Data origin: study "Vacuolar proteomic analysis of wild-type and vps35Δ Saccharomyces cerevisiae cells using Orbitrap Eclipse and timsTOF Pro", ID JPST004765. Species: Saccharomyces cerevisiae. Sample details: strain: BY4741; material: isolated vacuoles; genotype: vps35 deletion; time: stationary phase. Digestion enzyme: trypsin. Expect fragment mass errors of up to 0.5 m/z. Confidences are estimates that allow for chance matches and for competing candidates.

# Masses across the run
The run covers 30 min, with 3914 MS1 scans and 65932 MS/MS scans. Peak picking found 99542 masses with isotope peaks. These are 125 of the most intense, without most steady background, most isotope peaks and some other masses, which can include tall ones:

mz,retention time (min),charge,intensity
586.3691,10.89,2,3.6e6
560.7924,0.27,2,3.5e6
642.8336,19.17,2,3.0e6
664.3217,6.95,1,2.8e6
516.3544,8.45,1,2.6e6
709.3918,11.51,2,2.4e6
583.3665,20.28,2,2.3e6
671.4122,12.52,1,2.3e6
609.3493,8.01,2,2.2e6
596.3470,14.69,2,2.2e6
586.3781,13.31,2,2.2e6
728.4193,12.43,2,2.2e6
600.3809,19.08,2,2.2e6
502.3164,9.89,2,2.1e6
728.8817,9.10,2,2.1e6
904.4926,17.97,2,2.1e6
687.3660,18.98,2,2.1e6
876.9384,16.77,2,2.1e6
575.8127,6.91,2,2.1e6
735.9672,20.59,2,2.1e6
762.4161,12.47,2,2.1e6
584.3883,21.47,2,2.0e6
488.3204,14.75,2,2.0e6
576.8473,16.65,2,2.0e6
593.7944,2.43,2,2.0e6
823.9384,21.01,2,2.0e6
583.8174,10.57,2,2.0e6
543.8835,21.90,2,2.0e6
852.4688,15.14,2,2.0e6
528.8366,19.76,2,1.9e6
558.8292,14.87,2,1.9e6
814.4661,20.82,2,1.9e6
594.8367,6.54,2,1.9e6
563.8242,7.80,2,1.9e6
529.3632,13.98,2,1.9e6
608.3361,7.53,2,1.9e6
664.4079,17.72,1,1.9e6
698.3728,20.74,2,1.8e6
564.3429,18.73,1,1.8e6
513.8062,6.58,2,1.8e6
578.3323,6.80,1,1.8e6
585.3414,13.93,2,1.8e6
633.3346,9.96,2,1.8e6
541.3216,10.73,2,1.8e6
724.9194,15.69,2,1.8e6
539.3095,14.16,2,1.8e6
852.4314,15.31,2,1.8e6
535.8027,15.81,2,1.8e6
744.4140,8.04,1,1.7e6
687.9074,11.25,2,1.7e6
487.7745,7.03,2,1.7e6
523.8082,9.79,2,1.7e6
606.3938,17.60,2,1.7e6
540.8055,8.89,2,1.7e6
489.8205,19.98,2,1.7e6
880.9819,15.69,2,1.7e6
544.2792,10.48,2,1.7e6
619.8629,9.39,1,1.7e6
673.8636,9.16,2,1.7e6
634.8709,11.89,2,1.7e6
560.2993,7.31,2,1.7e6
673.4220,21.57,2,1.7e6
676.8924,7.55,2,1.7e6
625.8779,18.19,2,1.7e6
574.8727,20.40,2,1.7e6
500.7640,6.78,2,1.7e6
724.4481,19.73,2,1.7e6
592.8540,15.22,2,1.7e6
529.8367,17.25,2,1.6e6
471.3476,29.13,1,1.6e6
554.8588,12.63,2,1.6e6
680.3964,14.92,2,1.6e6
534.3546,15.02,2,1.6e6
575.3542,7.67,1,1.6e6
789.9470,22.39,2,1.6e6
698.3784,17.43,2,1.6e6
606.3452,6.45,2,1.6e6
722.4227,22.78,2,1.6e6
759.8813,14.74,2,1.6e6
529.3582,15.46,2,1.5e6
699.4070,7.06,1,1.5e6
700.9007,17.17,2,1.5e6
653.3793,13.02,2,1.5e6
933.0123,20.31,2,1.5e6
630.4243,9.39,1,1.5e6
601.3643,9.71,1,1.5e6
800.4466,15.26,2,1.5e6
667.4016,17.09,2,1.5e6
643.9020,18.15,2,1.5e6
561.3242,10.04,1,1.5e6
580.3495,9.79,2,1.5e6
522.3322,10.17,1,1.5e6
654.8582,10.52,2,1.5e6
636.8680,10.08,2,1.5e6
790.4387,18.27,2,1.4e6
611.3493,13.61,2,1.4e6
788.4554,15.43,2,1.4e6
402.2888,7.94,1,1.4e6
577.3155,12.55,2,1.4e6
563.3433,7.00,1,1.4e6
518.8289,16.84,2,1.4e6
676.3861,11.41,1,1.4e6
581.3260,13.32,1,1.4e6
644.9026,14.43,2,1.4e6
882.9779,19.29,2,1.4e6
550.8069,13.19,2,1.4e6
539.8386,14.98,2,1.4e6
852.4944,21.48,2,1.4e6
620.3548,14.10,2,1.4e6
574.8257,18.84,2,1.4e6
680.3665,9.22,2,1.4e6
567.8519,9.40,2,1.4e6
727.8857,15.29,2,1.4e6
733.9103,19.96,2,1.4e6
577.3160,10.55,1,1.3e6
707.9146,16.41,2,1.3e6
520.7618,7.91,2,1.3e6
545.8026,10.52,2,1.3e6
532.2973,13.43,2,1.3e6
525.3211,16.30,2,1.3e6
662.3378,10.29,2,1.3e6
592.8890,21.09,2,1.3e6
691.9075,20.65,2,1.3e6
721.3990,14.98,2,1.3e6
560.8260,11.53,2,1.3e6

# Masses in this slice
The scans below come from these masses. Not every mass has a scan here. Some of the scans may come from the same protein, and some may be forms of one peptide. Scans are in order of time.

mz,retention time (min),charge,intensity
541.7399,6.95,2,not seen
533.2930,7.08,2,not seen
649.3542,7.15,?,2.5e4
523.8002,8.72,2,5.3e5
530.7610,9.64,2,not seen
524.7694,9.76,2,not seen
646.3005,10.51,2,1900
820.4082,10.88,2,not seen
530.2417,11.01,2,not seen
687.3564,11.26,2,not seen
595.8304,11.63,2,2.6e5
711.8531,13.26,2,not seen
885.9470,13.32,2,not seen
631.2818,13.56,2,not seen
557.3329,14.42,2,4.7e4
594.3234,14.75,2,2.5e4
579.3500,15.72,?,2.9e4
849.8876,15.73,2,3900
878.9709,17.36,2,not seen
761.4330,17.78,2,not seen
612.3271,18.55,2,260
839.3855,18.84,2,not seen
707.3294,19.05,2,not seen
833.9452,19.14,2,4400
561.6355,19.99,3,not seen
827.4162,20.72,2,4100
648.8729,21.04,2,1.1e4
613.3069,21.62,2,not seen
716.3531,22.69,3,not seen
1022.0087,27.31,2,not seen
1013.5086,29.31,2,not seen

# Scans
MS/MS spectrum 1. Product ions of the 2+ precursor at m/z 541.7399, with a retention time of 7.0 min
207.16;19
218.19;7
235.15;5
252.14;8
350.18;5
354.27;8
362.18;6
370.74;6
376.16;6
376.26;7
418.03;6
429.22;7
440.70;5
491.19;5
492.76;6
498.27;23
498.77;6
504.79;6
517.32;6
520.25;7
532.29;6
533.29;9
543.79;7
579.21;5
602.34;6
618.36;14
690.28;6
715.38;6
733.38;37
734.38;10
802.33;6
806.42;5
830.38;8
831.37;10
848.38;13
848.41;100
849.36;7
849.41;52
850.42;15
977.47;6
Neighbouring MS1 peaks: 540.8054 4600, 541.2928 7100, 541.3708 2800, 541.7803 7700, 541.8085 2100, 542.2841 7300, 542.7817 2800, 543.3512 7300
Peak assignments:
y2	218.19
y4	376.26
y6	618.36
y7	733.38
y8	848.41
y9^2	498.27
b2	235.15
b3	350.18
b5	579.21
y7-H2O	715.38
y8-H2O	830.38
y8-NH3	831.37
y9-H2O	977.47
b6-NH3	690.28
a2	207.16
y7 M+1	734.38
y8 M+1	849.36
Match: SFDDNQASAK
Confidence in the match: 99%

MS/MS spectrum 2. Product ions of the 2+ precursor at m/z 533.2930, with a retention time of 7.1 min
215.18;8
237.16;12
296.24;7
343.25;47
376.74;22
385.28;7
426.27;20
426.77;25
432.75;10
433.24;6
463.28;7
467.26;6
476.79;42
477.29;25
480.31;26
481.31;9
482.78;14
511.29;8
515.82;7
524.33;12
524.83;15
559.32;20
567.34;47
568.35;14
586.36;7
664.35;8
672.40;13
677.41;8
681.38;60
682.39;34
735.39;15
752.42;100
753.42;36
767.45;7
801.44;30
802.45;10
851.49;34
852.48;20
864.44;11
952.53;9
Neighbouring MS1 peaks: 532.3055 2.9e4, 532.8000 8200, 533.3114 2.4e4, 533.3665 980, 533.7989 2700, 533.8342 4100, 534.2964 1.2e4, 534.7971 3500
Peak assignments:
y3	343.25
y4	480.31
y5	567.34
y6	681.38
y7	752.42
y7^2	376.74
y8	851.49
y8^2	426.27
y9	952.53
y9^2	476.79
b2	215.18
b4	385.28
b6	586.36
y4-NH3	463.28
y6-NH3	664.35
y7-NH3	735.39
b3-H2O	296.24
p-H2O^2	524.33
y6 M+1	682.39
y7 M+1	753.42
y8 M+1	852.48
Match: LTVANSHPAR
Confidence in the match: 99%

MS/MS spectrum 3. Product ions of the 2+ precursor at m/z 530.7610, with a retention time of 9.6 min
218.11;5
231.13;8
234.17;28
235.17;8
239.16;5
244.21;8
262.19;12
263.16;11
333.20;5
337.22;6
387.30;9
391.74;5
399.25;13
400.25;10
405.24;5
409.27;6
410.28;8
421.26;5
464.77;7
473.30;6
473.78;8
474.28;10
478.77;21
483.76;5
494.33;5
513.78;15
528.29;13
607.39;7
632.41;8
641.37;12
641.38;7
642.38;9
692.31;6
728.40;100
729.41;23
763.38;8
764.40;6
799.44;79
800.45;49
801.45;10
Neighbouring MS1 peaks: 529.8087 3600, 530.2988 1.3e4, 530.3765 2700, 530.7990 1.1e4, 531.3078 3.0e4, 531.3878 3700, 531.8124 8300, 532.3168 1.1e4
Peak assignments:
y3	399.25
y4	528.29
y5	641.37
y6	728.40
y7	799.44
y8^2	473.78
b3	333.20
a2	234.17
y2 or b2	262.19
y6 M+1	729.41
y7 M+1	800.45
Match: NFASLEHSR
Confidence in the match: 99%

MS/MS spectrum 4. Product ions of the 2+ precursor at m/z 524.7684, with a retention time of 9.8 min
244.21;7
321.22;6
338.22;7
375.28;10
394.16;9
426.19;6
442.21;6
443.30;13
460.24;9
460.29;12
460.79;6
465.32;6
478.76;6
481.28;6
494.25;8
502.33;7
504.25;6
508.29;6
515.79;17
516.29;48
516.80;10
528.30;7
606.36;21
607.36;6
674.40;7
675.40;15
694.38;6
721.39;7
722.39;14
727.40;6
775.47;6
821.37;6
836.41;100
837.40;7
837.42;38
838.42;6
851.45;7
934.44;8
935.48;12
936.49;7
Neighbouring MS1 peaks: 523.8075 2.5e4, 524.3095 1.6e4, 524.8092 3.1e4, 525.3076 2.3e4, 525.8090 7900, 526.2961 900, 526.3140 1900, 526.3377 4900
Peak assignments:
y2	244.21
y4	443.30
y6	721.39
y7	836.41
y8	935.48
y5 or b5	606.36
p-H2O^2	515.79
y7 M+1	837.40
y8 M+1	936.49
Match: LVDDYAQPK
Confidence in the match: 99%

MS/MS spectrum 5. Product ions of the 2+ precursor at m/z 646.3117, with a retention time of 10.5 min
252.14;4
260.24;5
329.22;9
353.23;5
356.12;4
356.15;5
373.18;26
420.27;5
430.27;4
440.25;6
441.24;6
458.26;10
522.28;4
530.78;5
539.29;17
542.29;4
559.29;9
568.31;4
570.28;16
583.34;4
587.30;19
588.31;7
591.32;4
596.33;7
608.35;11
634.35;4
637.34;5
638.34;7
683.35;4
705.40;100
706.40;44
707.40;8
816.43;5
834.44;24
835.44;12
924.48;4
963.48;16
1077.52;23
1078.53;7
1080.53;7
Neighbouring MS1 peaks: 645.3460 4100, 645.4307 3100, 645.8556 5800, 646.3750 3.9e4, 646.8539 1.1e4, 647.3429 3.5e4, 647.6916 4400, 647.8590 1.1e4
Peak assignments:
y2	260.24
y3	420.27
y5	608.35
y6	705.40
y6^2	353.23
y7	834.44
y8	963.48
y9	1077.52
y9^2	539.29
b3	329.22
b4	458.26
b5	587.30
y5-NH3	591.32
y7-H2O	816.43
b4-H2O	440.25
b4-NH3	441.24
b5-NH3	570.28
a4	430.27
a5	559.29
p-H2O^2	637.34
b5 M+1	588.31
y6 M+1	706.40
y7 M+1	835.44
y9 M+1	1078.53
Match: TLNEEPSTC[Carbamidomethyl]LK
Confidence in the match: 99%

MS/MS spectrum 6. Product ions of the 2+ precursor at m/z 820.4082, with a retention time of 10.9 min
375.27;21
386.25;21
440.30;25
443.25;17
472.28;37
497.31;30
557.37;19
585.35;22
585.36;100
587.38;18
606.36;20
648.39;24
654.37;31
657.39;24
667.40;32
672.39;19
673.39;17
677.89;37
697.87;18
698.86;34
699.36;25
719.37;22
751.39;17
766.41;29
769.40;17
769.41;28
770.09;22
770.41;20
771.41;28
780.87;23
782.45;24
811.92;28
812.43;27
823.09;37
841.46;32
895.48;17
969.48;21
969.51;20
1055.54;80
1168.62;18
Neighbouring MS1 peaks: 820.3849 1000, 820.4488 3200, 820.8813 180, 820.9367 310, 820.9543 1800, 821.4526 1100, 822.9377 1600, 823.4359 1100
Peak assignments:
y3	375.27
y6	606.36
y7	769.41
y10	1055.54
y11	1168.62
y12^2	677.89
b4	472.28
b5	585.36
b6	672.39
b13^2	697.87
y7-H2O	751.39
b6-H2O	654.37
b7-H2O	782.45
a5	557.37
Match: VADK[Carboxymethyl]ISQAYSSGEVK
Confidence in the match: 75%

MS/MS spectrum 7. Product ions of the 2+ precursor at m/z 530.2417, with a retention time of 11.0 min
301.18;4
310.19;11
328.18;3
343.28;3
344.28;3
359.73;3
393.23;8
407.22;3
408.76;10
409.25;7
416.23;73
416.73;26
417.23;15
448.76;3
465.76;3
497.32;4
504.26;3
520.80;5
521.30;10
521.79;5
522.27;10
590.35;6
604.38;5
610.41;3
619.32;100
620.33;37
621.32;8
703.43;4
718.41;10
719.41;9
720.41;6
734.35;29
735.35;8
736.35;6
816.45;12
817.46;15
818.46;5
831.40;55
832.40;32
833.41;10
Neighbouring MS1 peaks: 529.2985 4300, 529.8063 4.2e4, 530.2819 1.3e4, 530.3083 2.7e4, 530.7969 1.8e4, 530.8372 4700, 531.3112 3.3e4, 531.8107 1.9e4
Peak assignments:
y3	393.23
y4	522.27
y5	619.32
y5^2	310.19
y6	734.35
y7	831.40
y7^2	416.23
y8^2	465.76
y4-H2O	504.26
p-H2O^2	521.30
y5 M+1	620.33
y6 M+1	735.35
y7 M+1	832.40
Match: EVPDPESMR
Confidence in the match: 99%

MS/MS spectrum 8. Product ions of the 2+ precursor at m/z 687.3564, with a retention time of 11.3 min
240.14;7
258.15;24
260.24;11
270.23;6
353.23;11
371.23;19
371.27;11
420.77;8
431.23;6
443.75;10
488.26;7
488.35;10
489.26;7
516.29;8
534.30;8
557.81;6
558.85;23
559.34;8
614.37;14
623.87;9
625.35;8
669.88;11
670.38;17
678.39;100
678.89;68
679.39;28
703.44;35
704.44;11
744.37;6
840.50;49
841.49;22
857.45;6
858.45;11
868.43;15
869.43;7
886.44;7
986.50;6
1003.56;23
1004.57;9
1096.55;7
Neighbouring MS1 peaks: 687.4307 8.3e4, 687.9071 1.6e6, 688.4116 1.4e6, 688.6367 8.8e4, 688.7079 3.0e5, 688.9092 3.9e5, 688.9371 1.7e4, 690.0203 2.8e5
Peak assignments:
y2	260.24
y4	488.35
y6	703.44
y7	840.50
y7^2	420.77
y8	1003.56
y9^2	558.85
b2	258.15
b3	371.23
b4	534.30
b7	886.44
b7^2	443.75
b9^2	557.81
y8-NH3	986.50
b2-H2O	240.14
b3-H2O	353.23
b4-H2O	516.29
b7-H2O	868.43
b9-H2O	1096.55
a7	858.45
p-H2O^2	678.39
y6 M+1	704.44
y7 M+1	841.49
y8 M+1	1004.57
Match: EQLYHSQVELK
Confidence in the match: 99%

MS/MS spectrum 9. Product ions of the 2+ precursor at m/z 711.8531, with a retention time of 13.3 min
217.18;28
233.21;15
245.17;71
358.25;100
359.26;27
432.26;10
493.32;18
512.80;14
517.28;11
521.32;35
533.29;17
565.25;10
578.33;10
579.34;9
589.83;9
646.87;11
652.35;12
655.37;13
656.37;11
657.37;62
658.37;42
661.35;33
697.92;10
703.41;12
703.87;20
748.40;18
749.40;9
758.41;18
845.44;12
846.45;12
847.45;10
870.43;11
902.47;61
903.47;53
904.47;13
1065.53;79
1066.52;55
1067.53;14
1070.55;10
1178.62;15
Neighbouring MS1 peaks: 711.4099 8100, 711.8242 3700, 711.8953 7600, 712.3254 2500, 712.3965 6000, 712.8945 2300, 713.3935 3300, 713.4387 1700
Peak assignments:
y3	432.26
y5	657.37
y6	758.41
y7	845.44
y8	902.47
y9	1065.53
y9^2	533.29
y10	1178.62
y10^2	589.83
b2	245.17
b3	358.25
b4	521.32
b5	578.33
b7-H2O	748.40
a2	217.18
a4	493.32
b3 M+1	359.26
b7-H2O M+1	749.40
y9 M+1	1066.52
Match: PFIYGSTPQQER
Confidence in the match: 99%

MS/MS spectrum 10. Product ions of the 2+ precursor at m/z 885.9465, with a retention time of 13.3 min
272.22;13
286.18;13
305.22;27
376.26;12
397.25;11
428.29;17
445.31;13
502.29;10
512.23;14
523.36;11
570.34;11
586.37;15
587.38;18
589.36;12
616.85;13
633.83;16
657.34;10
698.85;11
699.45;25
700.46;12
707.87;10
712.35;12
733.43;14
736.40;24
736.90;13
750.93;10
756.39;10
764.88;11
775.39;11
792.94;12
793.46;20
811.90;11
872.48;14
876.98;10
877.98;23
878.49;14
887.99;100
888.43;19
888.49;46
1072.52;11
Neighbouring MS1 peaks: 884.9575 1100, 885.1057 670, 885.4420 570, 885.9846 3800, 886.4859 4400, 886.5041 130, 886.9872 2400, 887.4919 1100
Peak assignments:
y3	305.22
y4	376.26
y10	1072.52
y13^2	736.40
y14^2	792.94
b4	586.37
b5	699.45
a2	272.22
p-H2O^2	876.98
b5 M+1	700.46
Match: WLK[Carbamidomethyl]TITSEESYAASK
Confidence in the match: 65%

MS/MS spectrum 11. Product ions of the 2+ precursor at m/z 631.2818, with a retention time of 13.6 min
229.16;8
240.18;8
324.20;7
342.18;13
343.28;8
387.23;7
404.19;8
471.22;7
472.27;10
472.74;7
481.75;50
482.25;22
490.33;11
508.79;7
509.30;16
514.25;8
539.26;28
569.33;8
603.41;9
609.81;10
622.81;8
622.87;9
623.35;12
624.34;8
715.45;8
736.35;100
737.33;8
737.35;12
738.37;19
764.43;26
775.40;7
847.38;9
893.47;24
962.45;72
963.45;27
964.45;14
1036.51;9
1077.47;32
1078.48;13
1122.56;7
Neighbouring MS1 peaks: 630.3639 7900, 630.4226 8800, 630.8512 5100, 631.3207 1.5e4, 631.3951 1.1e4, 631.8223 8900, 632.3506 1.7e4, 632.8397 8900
Peak assignments:
y6	736.35
y8	962.45
y8^2	481.75
y9	1077.47
y9^2	539.26
b6	623.35
y7-H2O	847.38
y8-H2O^2	472.74
y6 M+1	737.33
y8 M+1	963.45
y9 M+1	1078.48
Match: AIDPEPFDDDK
Confidence in the match: 85%

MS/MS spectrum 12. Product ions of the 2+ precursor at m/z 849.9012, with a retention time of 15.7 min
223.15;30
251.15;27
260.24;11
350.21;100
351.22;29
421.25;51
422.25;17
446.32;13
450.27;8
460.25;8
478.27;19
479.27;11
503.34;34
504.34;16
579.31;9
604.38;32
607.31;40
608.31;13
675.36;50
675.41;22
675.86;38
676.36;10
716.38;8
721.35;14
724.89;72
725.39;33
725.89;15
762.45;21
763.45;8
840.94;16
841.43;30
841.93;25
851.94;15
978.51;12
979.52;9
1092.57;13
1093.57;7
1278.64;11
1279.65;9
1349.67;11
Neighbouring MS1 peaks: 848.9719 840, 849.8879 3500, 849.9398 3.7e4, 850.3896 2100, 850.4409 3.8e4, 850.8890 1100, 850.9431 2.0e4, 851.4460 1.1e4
Peak assignments:
y2	260.24
y3	446.32
y4	503.34
y5	604.38
y6	675.41
y7	762.45
y9	978.51
y10	1092.57
y12	1278.64
y13	1349.67
y14^2	724.89
b2	251.15
b3	350.21
b4	421.25
b5	478.27
b6	607.31
b7	721.35
b5-H2O	460.25
a2	223.15
a5	450.27
a6	579.31
p-H2O^2	840.94
b3 M+1	351.22
b4 M+1	422.25
b6 M+1	608.31
y7 M+1	763.45
y10 M+1	1093.57
y12 M+1	1279.65
Match: SYVAGENESSATGWLK
Confidence in the match: 99%

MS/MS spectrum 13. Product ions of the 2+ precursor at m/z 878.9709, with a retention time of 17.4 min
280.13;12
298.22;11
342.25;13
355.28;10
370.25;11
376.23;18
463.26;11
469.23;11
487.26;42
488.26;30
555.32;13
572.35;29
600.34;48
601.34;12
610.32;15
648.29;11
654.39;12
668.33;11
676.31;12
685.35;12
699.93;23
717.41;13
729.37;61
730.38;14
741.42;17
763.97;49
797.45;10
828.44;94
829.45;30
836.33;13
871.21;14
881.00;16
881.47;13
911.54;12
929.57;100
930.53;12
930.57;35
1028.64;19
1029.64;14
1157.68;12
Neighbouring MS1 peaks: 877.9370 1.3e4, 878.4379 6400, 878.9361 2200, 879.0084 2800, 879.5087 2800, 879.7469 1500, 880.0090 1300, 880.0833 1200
Peak assignments:
y9	929.57
y10	1028.64
y11	1157.68
y13^2	699.93
y14^2	763.97
b4	487.26
b5	600.34
b6	729.37
b7	828.44
y9-H2O	911.54
b3-NH3	342.25
b4-H2O	469.23
a5	572.35
b5 M+1	601.34
b6 M+1	730.38
b7 M+1	829.45
y9 M+1	930.53
y10 M+1	1029.64
Match: TEQQIEVPEGVTVSIK
Confidence in the match: 90%

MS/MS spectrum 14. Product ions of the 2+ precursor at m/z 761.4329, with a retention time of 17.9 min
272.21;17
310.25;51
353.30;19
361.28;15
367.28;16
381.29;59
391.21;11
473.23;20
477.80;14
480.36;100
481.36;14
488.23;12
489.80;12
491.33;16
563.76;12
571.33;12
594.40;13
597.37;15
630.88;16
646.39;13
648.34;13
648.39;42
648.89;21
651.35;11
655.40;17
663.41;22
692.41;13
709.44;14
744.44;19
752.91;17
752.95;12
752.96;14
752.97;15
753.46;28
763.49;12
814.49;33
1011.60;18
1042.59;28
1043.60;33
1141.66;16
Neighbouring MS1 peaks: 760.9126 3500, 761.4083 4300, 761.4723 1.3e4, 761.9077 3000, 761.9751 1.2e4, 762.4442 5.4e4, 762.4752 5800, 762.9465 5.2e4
Peak assignments:
y3	361.28
y8	814.49
y10	1042.59
y11	1141.66
y11^2	571.33
y13^2	663.41
b3	310.25
b4	381.29
b5	480.36
b6	594.40
y4-NH3	473.23
a4	353.30
b5 M+1	481.36
Match: PVLAVNNGGPLETIK
Confidence in the match: 99%

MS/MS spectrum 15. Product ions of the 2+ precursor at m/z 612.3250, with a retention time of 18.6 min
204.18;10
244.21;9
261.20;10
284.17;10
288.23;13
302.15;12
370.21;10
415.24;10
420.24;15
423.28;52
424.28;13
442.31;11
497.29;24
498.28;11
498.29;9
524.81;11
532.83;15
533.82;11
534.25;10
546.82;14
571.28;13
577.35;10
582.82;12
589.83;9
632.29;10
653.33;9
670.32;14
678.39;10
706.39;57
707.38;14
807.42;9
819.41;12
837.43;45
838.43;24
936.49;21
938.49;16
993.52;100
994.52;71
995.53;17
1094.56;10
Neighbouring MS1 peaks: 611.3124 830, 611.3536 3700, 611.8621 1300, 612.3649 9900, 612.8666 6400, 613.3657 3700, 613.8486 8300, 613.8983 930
Peak assignments:
y3	288.23
y9	938.49
b4	423.28
b6	577.35
b7	706.39
b8	837.43
b9	936.49
b10	993.52
b10^2	497.29
b11^2	546.82
b8-H2O	819.41
a7	678.39
b4 M+1	424.28
b7 M+1	707.38
b8 M+1	838.43
b10 M+1	994.52
Match: SVVHPGEMVGVL
Confidence in the match: 99%

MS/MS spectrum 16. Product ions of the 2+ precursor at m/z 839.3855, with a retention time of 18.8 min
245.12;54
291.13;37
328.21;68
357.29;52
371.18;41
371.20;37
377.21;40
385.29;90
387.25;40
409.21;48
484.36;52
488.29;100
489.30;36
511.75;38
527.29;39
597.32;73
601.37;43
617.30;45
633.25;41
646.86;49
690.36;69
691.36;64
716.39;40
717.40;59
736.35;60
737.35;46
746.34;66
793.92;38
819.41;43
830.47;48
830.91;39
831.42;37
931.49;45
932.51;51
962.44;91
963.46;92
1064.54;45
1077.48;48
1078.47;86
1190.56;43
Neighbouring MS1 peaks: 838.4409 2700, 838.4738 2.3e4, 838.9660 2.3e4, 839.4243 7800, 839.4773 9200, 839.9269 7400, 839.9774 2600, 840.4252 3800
Relative to scan 11, the neutral mass is about 416.21 Da heavier. Shared peaks include scan 11's y6, y8 and y9.
Peak assignments:
y3	377.21
y6	736.35
y8	962.44
y9	1077.48
y10	1190.56
b5	488.29
b6	601.37
b7	716.39
b3-H2O	328.21
p-H2O^2	830.47
b5 M+1	489.30
Match: ITMAAIDPEPFDDDK
Confidence in the match: 90%

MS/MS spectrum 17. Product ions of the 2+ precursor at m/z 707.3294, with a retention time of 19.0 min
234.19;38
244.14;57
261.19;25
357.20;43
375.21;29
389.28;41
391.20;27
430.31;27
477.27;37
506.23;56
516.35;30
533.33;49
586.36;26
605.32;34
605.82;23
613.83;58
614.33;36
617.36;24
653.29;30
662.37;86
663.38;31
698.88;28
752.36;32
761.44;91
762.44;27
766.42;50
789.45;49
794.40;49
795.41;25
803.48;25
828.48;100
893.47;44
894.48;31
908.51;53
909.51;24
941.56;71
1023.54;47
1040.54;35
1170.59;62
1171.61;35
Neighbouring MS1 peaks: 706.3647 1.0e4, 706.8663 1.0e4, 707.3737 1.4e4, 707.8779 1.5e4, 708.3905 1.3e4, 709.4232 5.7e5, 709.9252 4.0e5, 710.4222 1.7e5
Peak assignments:
y2	234.19
y5	533.33
y6	662.37
y7	761.44
y8	908.51
y9	1023.54
y10	1170.59
b2	244.14
b3	391.20
b4	506.23
b5	653.29
b6	752.36
y5-NH3	516.35
y6 M+1	663.38
y7 M+1	762.44
y8 M+1	909.51
y10 M+1	1171.61
Match: N[Deamidated]QFDFVEGEISK
Confidence in the match: 50%
Close rivals: NQ[Deamidated]FDFVEGEISK (45%)
These differ only in where the modification sits.

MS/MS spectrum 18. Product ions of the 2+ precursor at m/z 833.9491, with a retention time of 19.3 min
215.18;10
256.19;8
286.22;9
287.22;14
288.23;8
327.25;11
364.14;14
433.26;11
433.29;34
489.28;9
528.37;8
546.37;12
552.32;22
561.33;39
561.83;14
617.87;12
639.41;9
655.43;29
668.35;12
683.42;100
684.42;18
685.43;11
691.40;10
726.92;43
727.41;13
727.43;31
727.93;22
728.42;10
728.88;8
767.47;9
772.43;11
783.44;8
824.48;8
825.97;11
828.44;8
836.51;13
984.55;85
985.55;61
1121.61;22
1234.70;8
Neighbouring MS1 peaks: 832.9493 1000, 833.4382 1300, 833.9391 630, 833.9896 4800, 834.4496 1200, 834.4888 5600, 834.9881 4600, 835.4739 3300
Peak assignments:
y5	489.28
y8	772.43
y10	984.55
y11	1121.61
y11^2	561.33
y12	1234.70
y12^2	617.87
y13^2	691.40
y14^2	726.92
y15^2	783.44
b2	215.18
b3	286.22
b4	433.29
b5	546.37
b6	683.42
y2-NH3	287.22
y11-H2O^2	552.32
b5-H2O	528.37
a6	655.43
p-H2O^2	824.48
b6 M+1	684.42
y10 M+1	985.55
Match: TIAFIHPDLGIGGAER
Confidence in the match: 99%

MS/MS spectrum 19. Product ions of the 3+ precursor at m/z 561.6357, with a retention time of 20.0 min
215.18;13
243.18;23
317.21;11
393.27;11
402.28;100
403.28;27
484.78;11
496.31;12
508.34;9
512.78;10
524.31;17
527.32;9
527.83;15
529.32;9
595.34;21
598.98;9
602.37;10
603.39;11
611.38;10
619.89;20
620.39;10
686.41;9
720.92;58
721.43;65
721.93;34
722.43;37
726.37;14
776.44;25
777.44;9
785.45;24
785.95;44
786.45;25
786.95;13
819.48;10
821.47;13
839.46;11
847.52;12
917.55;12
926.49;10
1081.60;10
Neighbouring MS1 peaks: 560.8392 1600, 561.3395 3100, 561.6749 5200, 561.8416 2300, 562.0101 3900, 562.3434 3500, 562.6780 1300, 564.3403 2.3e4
Peak assignments:
y4	402.28
y6	602.37
y9	917.55
y10^2	527.83
y12^2	619.89
y14^2	720.92
y15^2	785.45
y15^3	524.31
b2	243.18
b9^2	484.78
b10	1081.60
y15-H2O^2	776.44
b8-H2O	819.48
a2	215.18
y4 M+1	403.28
Match: LEAMLAHAMLSIPASK
Confidence in the match: 99%

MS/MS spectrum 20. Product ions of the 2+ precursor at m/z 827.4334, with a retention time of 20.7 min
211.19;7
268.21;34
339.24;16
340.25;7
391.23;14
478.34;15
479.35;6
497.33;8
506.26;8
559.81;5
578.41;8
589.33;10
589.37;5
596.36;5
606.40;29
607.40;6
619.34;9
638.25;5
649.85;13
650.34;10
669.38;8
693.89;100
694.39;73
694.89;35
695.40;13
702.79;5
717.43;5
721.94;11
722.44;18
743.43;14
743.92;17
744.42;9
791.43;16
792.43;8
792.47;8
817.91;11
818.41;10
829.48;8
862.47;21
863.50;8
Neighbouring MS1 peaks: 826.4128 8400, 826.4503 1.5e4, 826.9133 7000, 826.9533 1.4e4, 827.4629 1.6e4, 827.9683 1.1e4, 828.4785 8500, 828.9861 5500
Peak assignments:
y3	391.23
y4	506.26
y5	619.34
y7	791.43
y8	862.47
y12^2	693.89
y13^2	743.43
b3	268.21
b5	478.34
b6	606.40
b7	792.43
b8	863.50
b6-NH3	589.33
a6	578.41
p-H2O^2	818.41
b5 M+1	479.35
b6 M+1	607.40
Match: PAVPIQWATAIDESR
Confidence in the match: 99%

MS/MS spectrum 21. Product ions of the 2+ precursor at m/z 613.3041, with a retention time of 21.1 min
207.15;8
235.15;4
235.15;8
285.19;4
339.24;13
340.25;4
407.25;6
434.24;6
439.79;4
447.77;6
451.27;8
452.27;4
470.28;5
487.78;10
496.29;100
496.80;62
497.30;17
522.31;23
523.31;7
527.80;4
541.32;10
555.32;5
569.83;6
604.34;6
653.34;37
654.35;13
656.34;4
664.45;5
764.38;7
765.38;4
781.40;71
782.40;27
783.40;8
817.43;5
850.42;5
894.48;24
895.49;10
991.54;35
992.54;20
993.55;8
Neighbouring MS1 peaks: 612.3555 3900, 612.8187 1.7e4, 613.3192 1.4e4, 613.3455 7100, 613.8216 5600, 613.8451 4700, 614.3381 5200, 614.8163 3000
Peak assignments:
y3	451.27
y4	522.31
y5	653.34
y6	781.40
y7	894.48
y7^2	447.77
y8	991.54
y8^2	496.29
y9^2	569.83
b2	235.15
y3-NH3	434.24
y6-NH3	764.38
b5-H2O	555.32
a2	207.15
p-H2O^2	604.34
y4 M+1	523.31
y5 M+1	654.35
y6-NH3 M+1	765.38
y6 M+1	782.40
y7 M+1	895.49
y8 M+1	992.54
Match: SFPLQMAFER
Confidence in the match: 99%

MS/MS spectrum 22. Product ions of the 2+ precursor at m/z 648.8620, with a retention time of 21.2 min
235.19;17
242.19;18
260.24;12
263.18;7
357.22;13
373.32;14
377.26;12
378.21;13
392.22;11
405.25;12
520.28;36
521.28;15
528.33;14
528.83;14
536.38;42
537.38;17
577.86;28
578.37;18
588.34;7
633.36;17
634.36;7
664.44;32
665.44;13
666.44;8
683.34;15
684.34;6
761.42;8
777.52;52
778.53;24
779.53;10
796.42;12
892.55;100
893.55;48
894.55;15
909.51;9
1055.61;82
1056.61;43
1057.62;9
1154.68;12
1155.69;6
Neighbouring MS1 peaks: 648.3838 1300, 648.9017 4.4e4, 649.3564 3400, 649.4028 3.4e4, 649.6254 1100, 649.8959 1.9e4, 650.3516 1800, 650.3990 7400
Peak assignments:
y2	260.24
y3	373.32
y4	536.38
y5	664.44
y6	777.52
y7	892.55
y8	1055.61
y8^2	528.33
y9	1154.68
y9^2	577.86
b3	242.19
b4	405.25
b5	520.28
b6	633.36
b7	761.42
a4	377.26
b5 M+1	521.28
y4 M+1	537.38
b6 M+1	634.36
y5 M+1	665.44
y6 M+1	778.53
y7 M+1	893.55
y8 M+1	1056.61
y9 M+1	1155.69
Match: AAVYDLQYILK
Confidence in the match: 99%

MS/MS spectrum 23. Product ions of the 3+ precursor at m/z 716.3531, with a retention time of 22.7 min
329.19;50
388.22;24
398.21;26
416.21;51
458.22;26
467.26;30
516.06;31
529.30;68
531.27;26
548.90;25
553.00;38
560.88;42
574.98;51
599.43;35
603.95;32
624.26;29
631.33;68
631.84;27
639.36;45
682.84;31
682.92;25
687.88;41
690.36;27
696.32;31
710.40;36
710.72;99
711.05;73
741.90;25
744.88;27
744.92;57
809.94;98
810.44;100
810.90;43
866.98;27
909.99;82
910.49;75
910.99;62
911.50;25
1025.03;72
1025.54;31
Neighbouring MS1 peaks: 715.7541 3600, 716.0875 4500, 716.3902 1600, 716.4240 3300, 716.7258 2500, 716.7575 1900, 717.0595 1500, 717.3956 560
Peak assignments:
y10^2	531.27
y11^2	574.98
y12^2	631.33
y13^2	687.88
y14^2	744.88
y15^2	809.94
y17^2	909.99
b3	329.19
b4	416.21
b5	529.30
b4-H2O	398.21
p-H2O^3	710.72
Match: VDNSIMLLISHMDQSSASAK
Confidence in the match: 90%

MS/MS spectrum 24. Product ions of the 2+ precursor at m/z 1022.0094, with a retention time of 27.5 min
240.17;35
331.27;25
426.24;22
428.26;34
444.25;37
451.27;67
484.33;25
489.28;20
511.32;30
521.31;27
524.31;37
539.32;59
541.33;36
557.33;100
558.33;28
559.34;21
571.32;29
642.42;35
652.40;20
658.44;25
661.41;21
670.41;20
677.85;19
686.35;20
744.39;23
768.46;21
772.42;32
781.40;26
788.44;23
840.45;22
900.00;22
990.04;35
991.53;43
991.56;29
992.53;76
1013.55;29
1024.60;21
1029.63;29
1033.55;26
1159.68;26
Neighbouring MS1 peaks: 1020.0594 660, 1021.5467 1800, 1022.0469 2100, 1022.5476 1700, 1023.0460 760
Peak assignments:
y3	451.27
y6	781.40
y8	991.53
b5	444.25
b6	557.33
b7	670.41
y11-H2O^2	677.85
b3-H2O	240.17
b5-H2O	426.24
b6-H2O	539.32
b7-H2O	652.40
b10-H2O	1033.55
a7	642.42
b6 M+1	558.33
Match: LSGADILM[Oxidation]SFPLQMAFER as its M+1 isotope
Confidence in the match: 90%

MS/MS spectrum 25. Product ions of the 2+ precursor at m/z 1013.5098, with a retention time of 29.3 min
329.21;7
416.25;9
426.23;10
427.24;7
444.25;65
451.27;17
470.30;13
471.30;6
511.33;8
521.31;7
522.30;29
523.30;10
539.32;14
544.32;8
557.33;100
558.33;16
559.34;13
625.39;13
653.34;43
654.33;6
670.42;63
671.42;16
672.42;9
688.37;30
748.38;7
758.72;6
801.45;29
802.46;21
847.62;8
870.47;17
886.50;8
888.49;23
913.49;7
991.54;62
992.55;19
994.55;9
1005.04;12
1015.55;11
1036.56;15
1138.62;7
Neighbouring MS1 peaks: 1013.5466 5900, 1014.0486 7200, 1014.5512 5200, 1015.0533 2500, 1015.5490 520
Compared with scan 21, this peptide measures about 800.41 Da heavier. Shared peaks include scan 21's y3, y4, y5 and y8.
Peak assignments:
y3	451.27
y4	522.30
y5	653.34
y8	991.54
y9	1138.62
y16^2	913.49
b4	329.21
b5	444.25
b6	557.33
b7	670.42
b8	801.45
b9	888.49
b5-H2O	426.23
b6-H2O	539.32
b9-H2O	870.47
a5	416.25
y4 M+1	523.30
b6 M+1	558.33
y5 M+1	654.33
b7 M+1	671.42
y8 M+1	992.55
Match: LSGADILMSFPLQMAFER
Confidence in the match: 99%

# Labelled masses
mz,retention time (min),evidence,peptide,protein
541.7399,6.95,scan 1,SFDDNQASAK,NOP2
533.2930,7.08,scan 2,LTVANSHPAR,VCX1
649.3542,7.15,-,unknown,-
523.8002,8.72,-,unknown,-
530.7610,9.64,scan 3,NFASLEHSR,SPC29
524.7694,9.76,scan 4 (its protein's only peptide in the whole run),LVDDYAQPK,GPI12 (rests on one peptide)
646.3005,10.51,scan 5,TLNEEPSTC[Carbamidomethyl]LK,PEP5
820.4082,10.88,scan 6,VADK[Carboxymethyl]ISQAYSSGEVK (uncertain),"GTT1, if the peptide is right"
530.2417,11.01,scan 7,EVPDPESMR,PEP5
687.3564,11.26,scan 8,EQLYHSQVELK,PEP5
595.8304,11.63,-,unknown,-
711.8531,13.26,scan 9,PFIYGSTPQQER,SSL2
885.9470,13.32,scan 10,WLK[Carbamidomethyl]TITSEESYAASK (uncertain),"GTT1, if the peptide is right"
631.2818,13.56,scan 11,AIDPEPFDDDK,FPR4
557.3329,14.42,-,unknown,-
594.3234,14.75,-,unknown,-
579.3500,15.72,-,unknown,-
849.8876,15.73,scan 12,SYVAGENESSATGWLK,ALG2
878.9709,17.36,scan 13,TEQQIEVPEGVTVSIK,RPL9A
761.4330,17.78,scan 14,PVLAVNNGGPLETIK,ALG2
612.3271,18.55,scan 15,SVVHPGEMVGVL,RPO21
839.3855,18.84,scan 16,ITMAAIDPEPFDDDK,FPR4
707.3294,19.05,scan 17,N[Deamidated]QFDFVEGEISK (site uncertain),GTT1
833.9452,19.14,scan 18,TIAFIHPDLGIGGAER,ALG2
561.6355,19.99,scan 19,LEAMLAHAMLSIPASK,ARO2
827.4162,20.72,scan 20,PAVPIQWATAIDESR,ALG2
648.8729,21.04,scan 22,AAVYDLQYILK,VCX1
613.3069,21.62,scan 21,SFPLQMAFER,GTT1
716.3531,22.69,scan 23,VDNSIMLLISHMDQSSASAK,PEP5
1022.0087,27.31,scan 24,LSGADILM[Oxidation]SFPLQMAFER as its M+1 isotope,GTT1
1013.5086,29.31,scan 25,LSGADILMSFPLQMAFER,GTT1

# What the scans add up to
- Scans 2 and 22: 2 peptides of Vacuolar calcium ion transporter (VCX1, Q99385). These scans cover residues 8-17 and 26-36 of its 411 residues.
- Scans 5, 7, 8 and 23: 4 peptides of E3 ubiquitin-protein ligase PEP5 (PEP5, P12868). These scans cover residues 113-123, 426-434, 747-766 and 793-803 of its 1029 residues.
- Scans 11 and 16: 2 peptides of FK506-binding protein 4 (FPR4, Q06205). These scans cover residues 33-47 of its 392 residues.
- Scans 12, 14, 18 and 20: 4 peptides of Alpha-1,3/1,6-mannosyltransferase ALG2 (ALG2, P43636). These scans cover residues 8-23 and 350-395 of its 503 residues.
- Scans 17, 21, 24 and 25: 3 peptides of Glutathione S-transferase 1 (GTT1, P40582). These scans cover residues 158-169 and 179-196 of its 234 residues. Scans 6 and 10 may belong here too.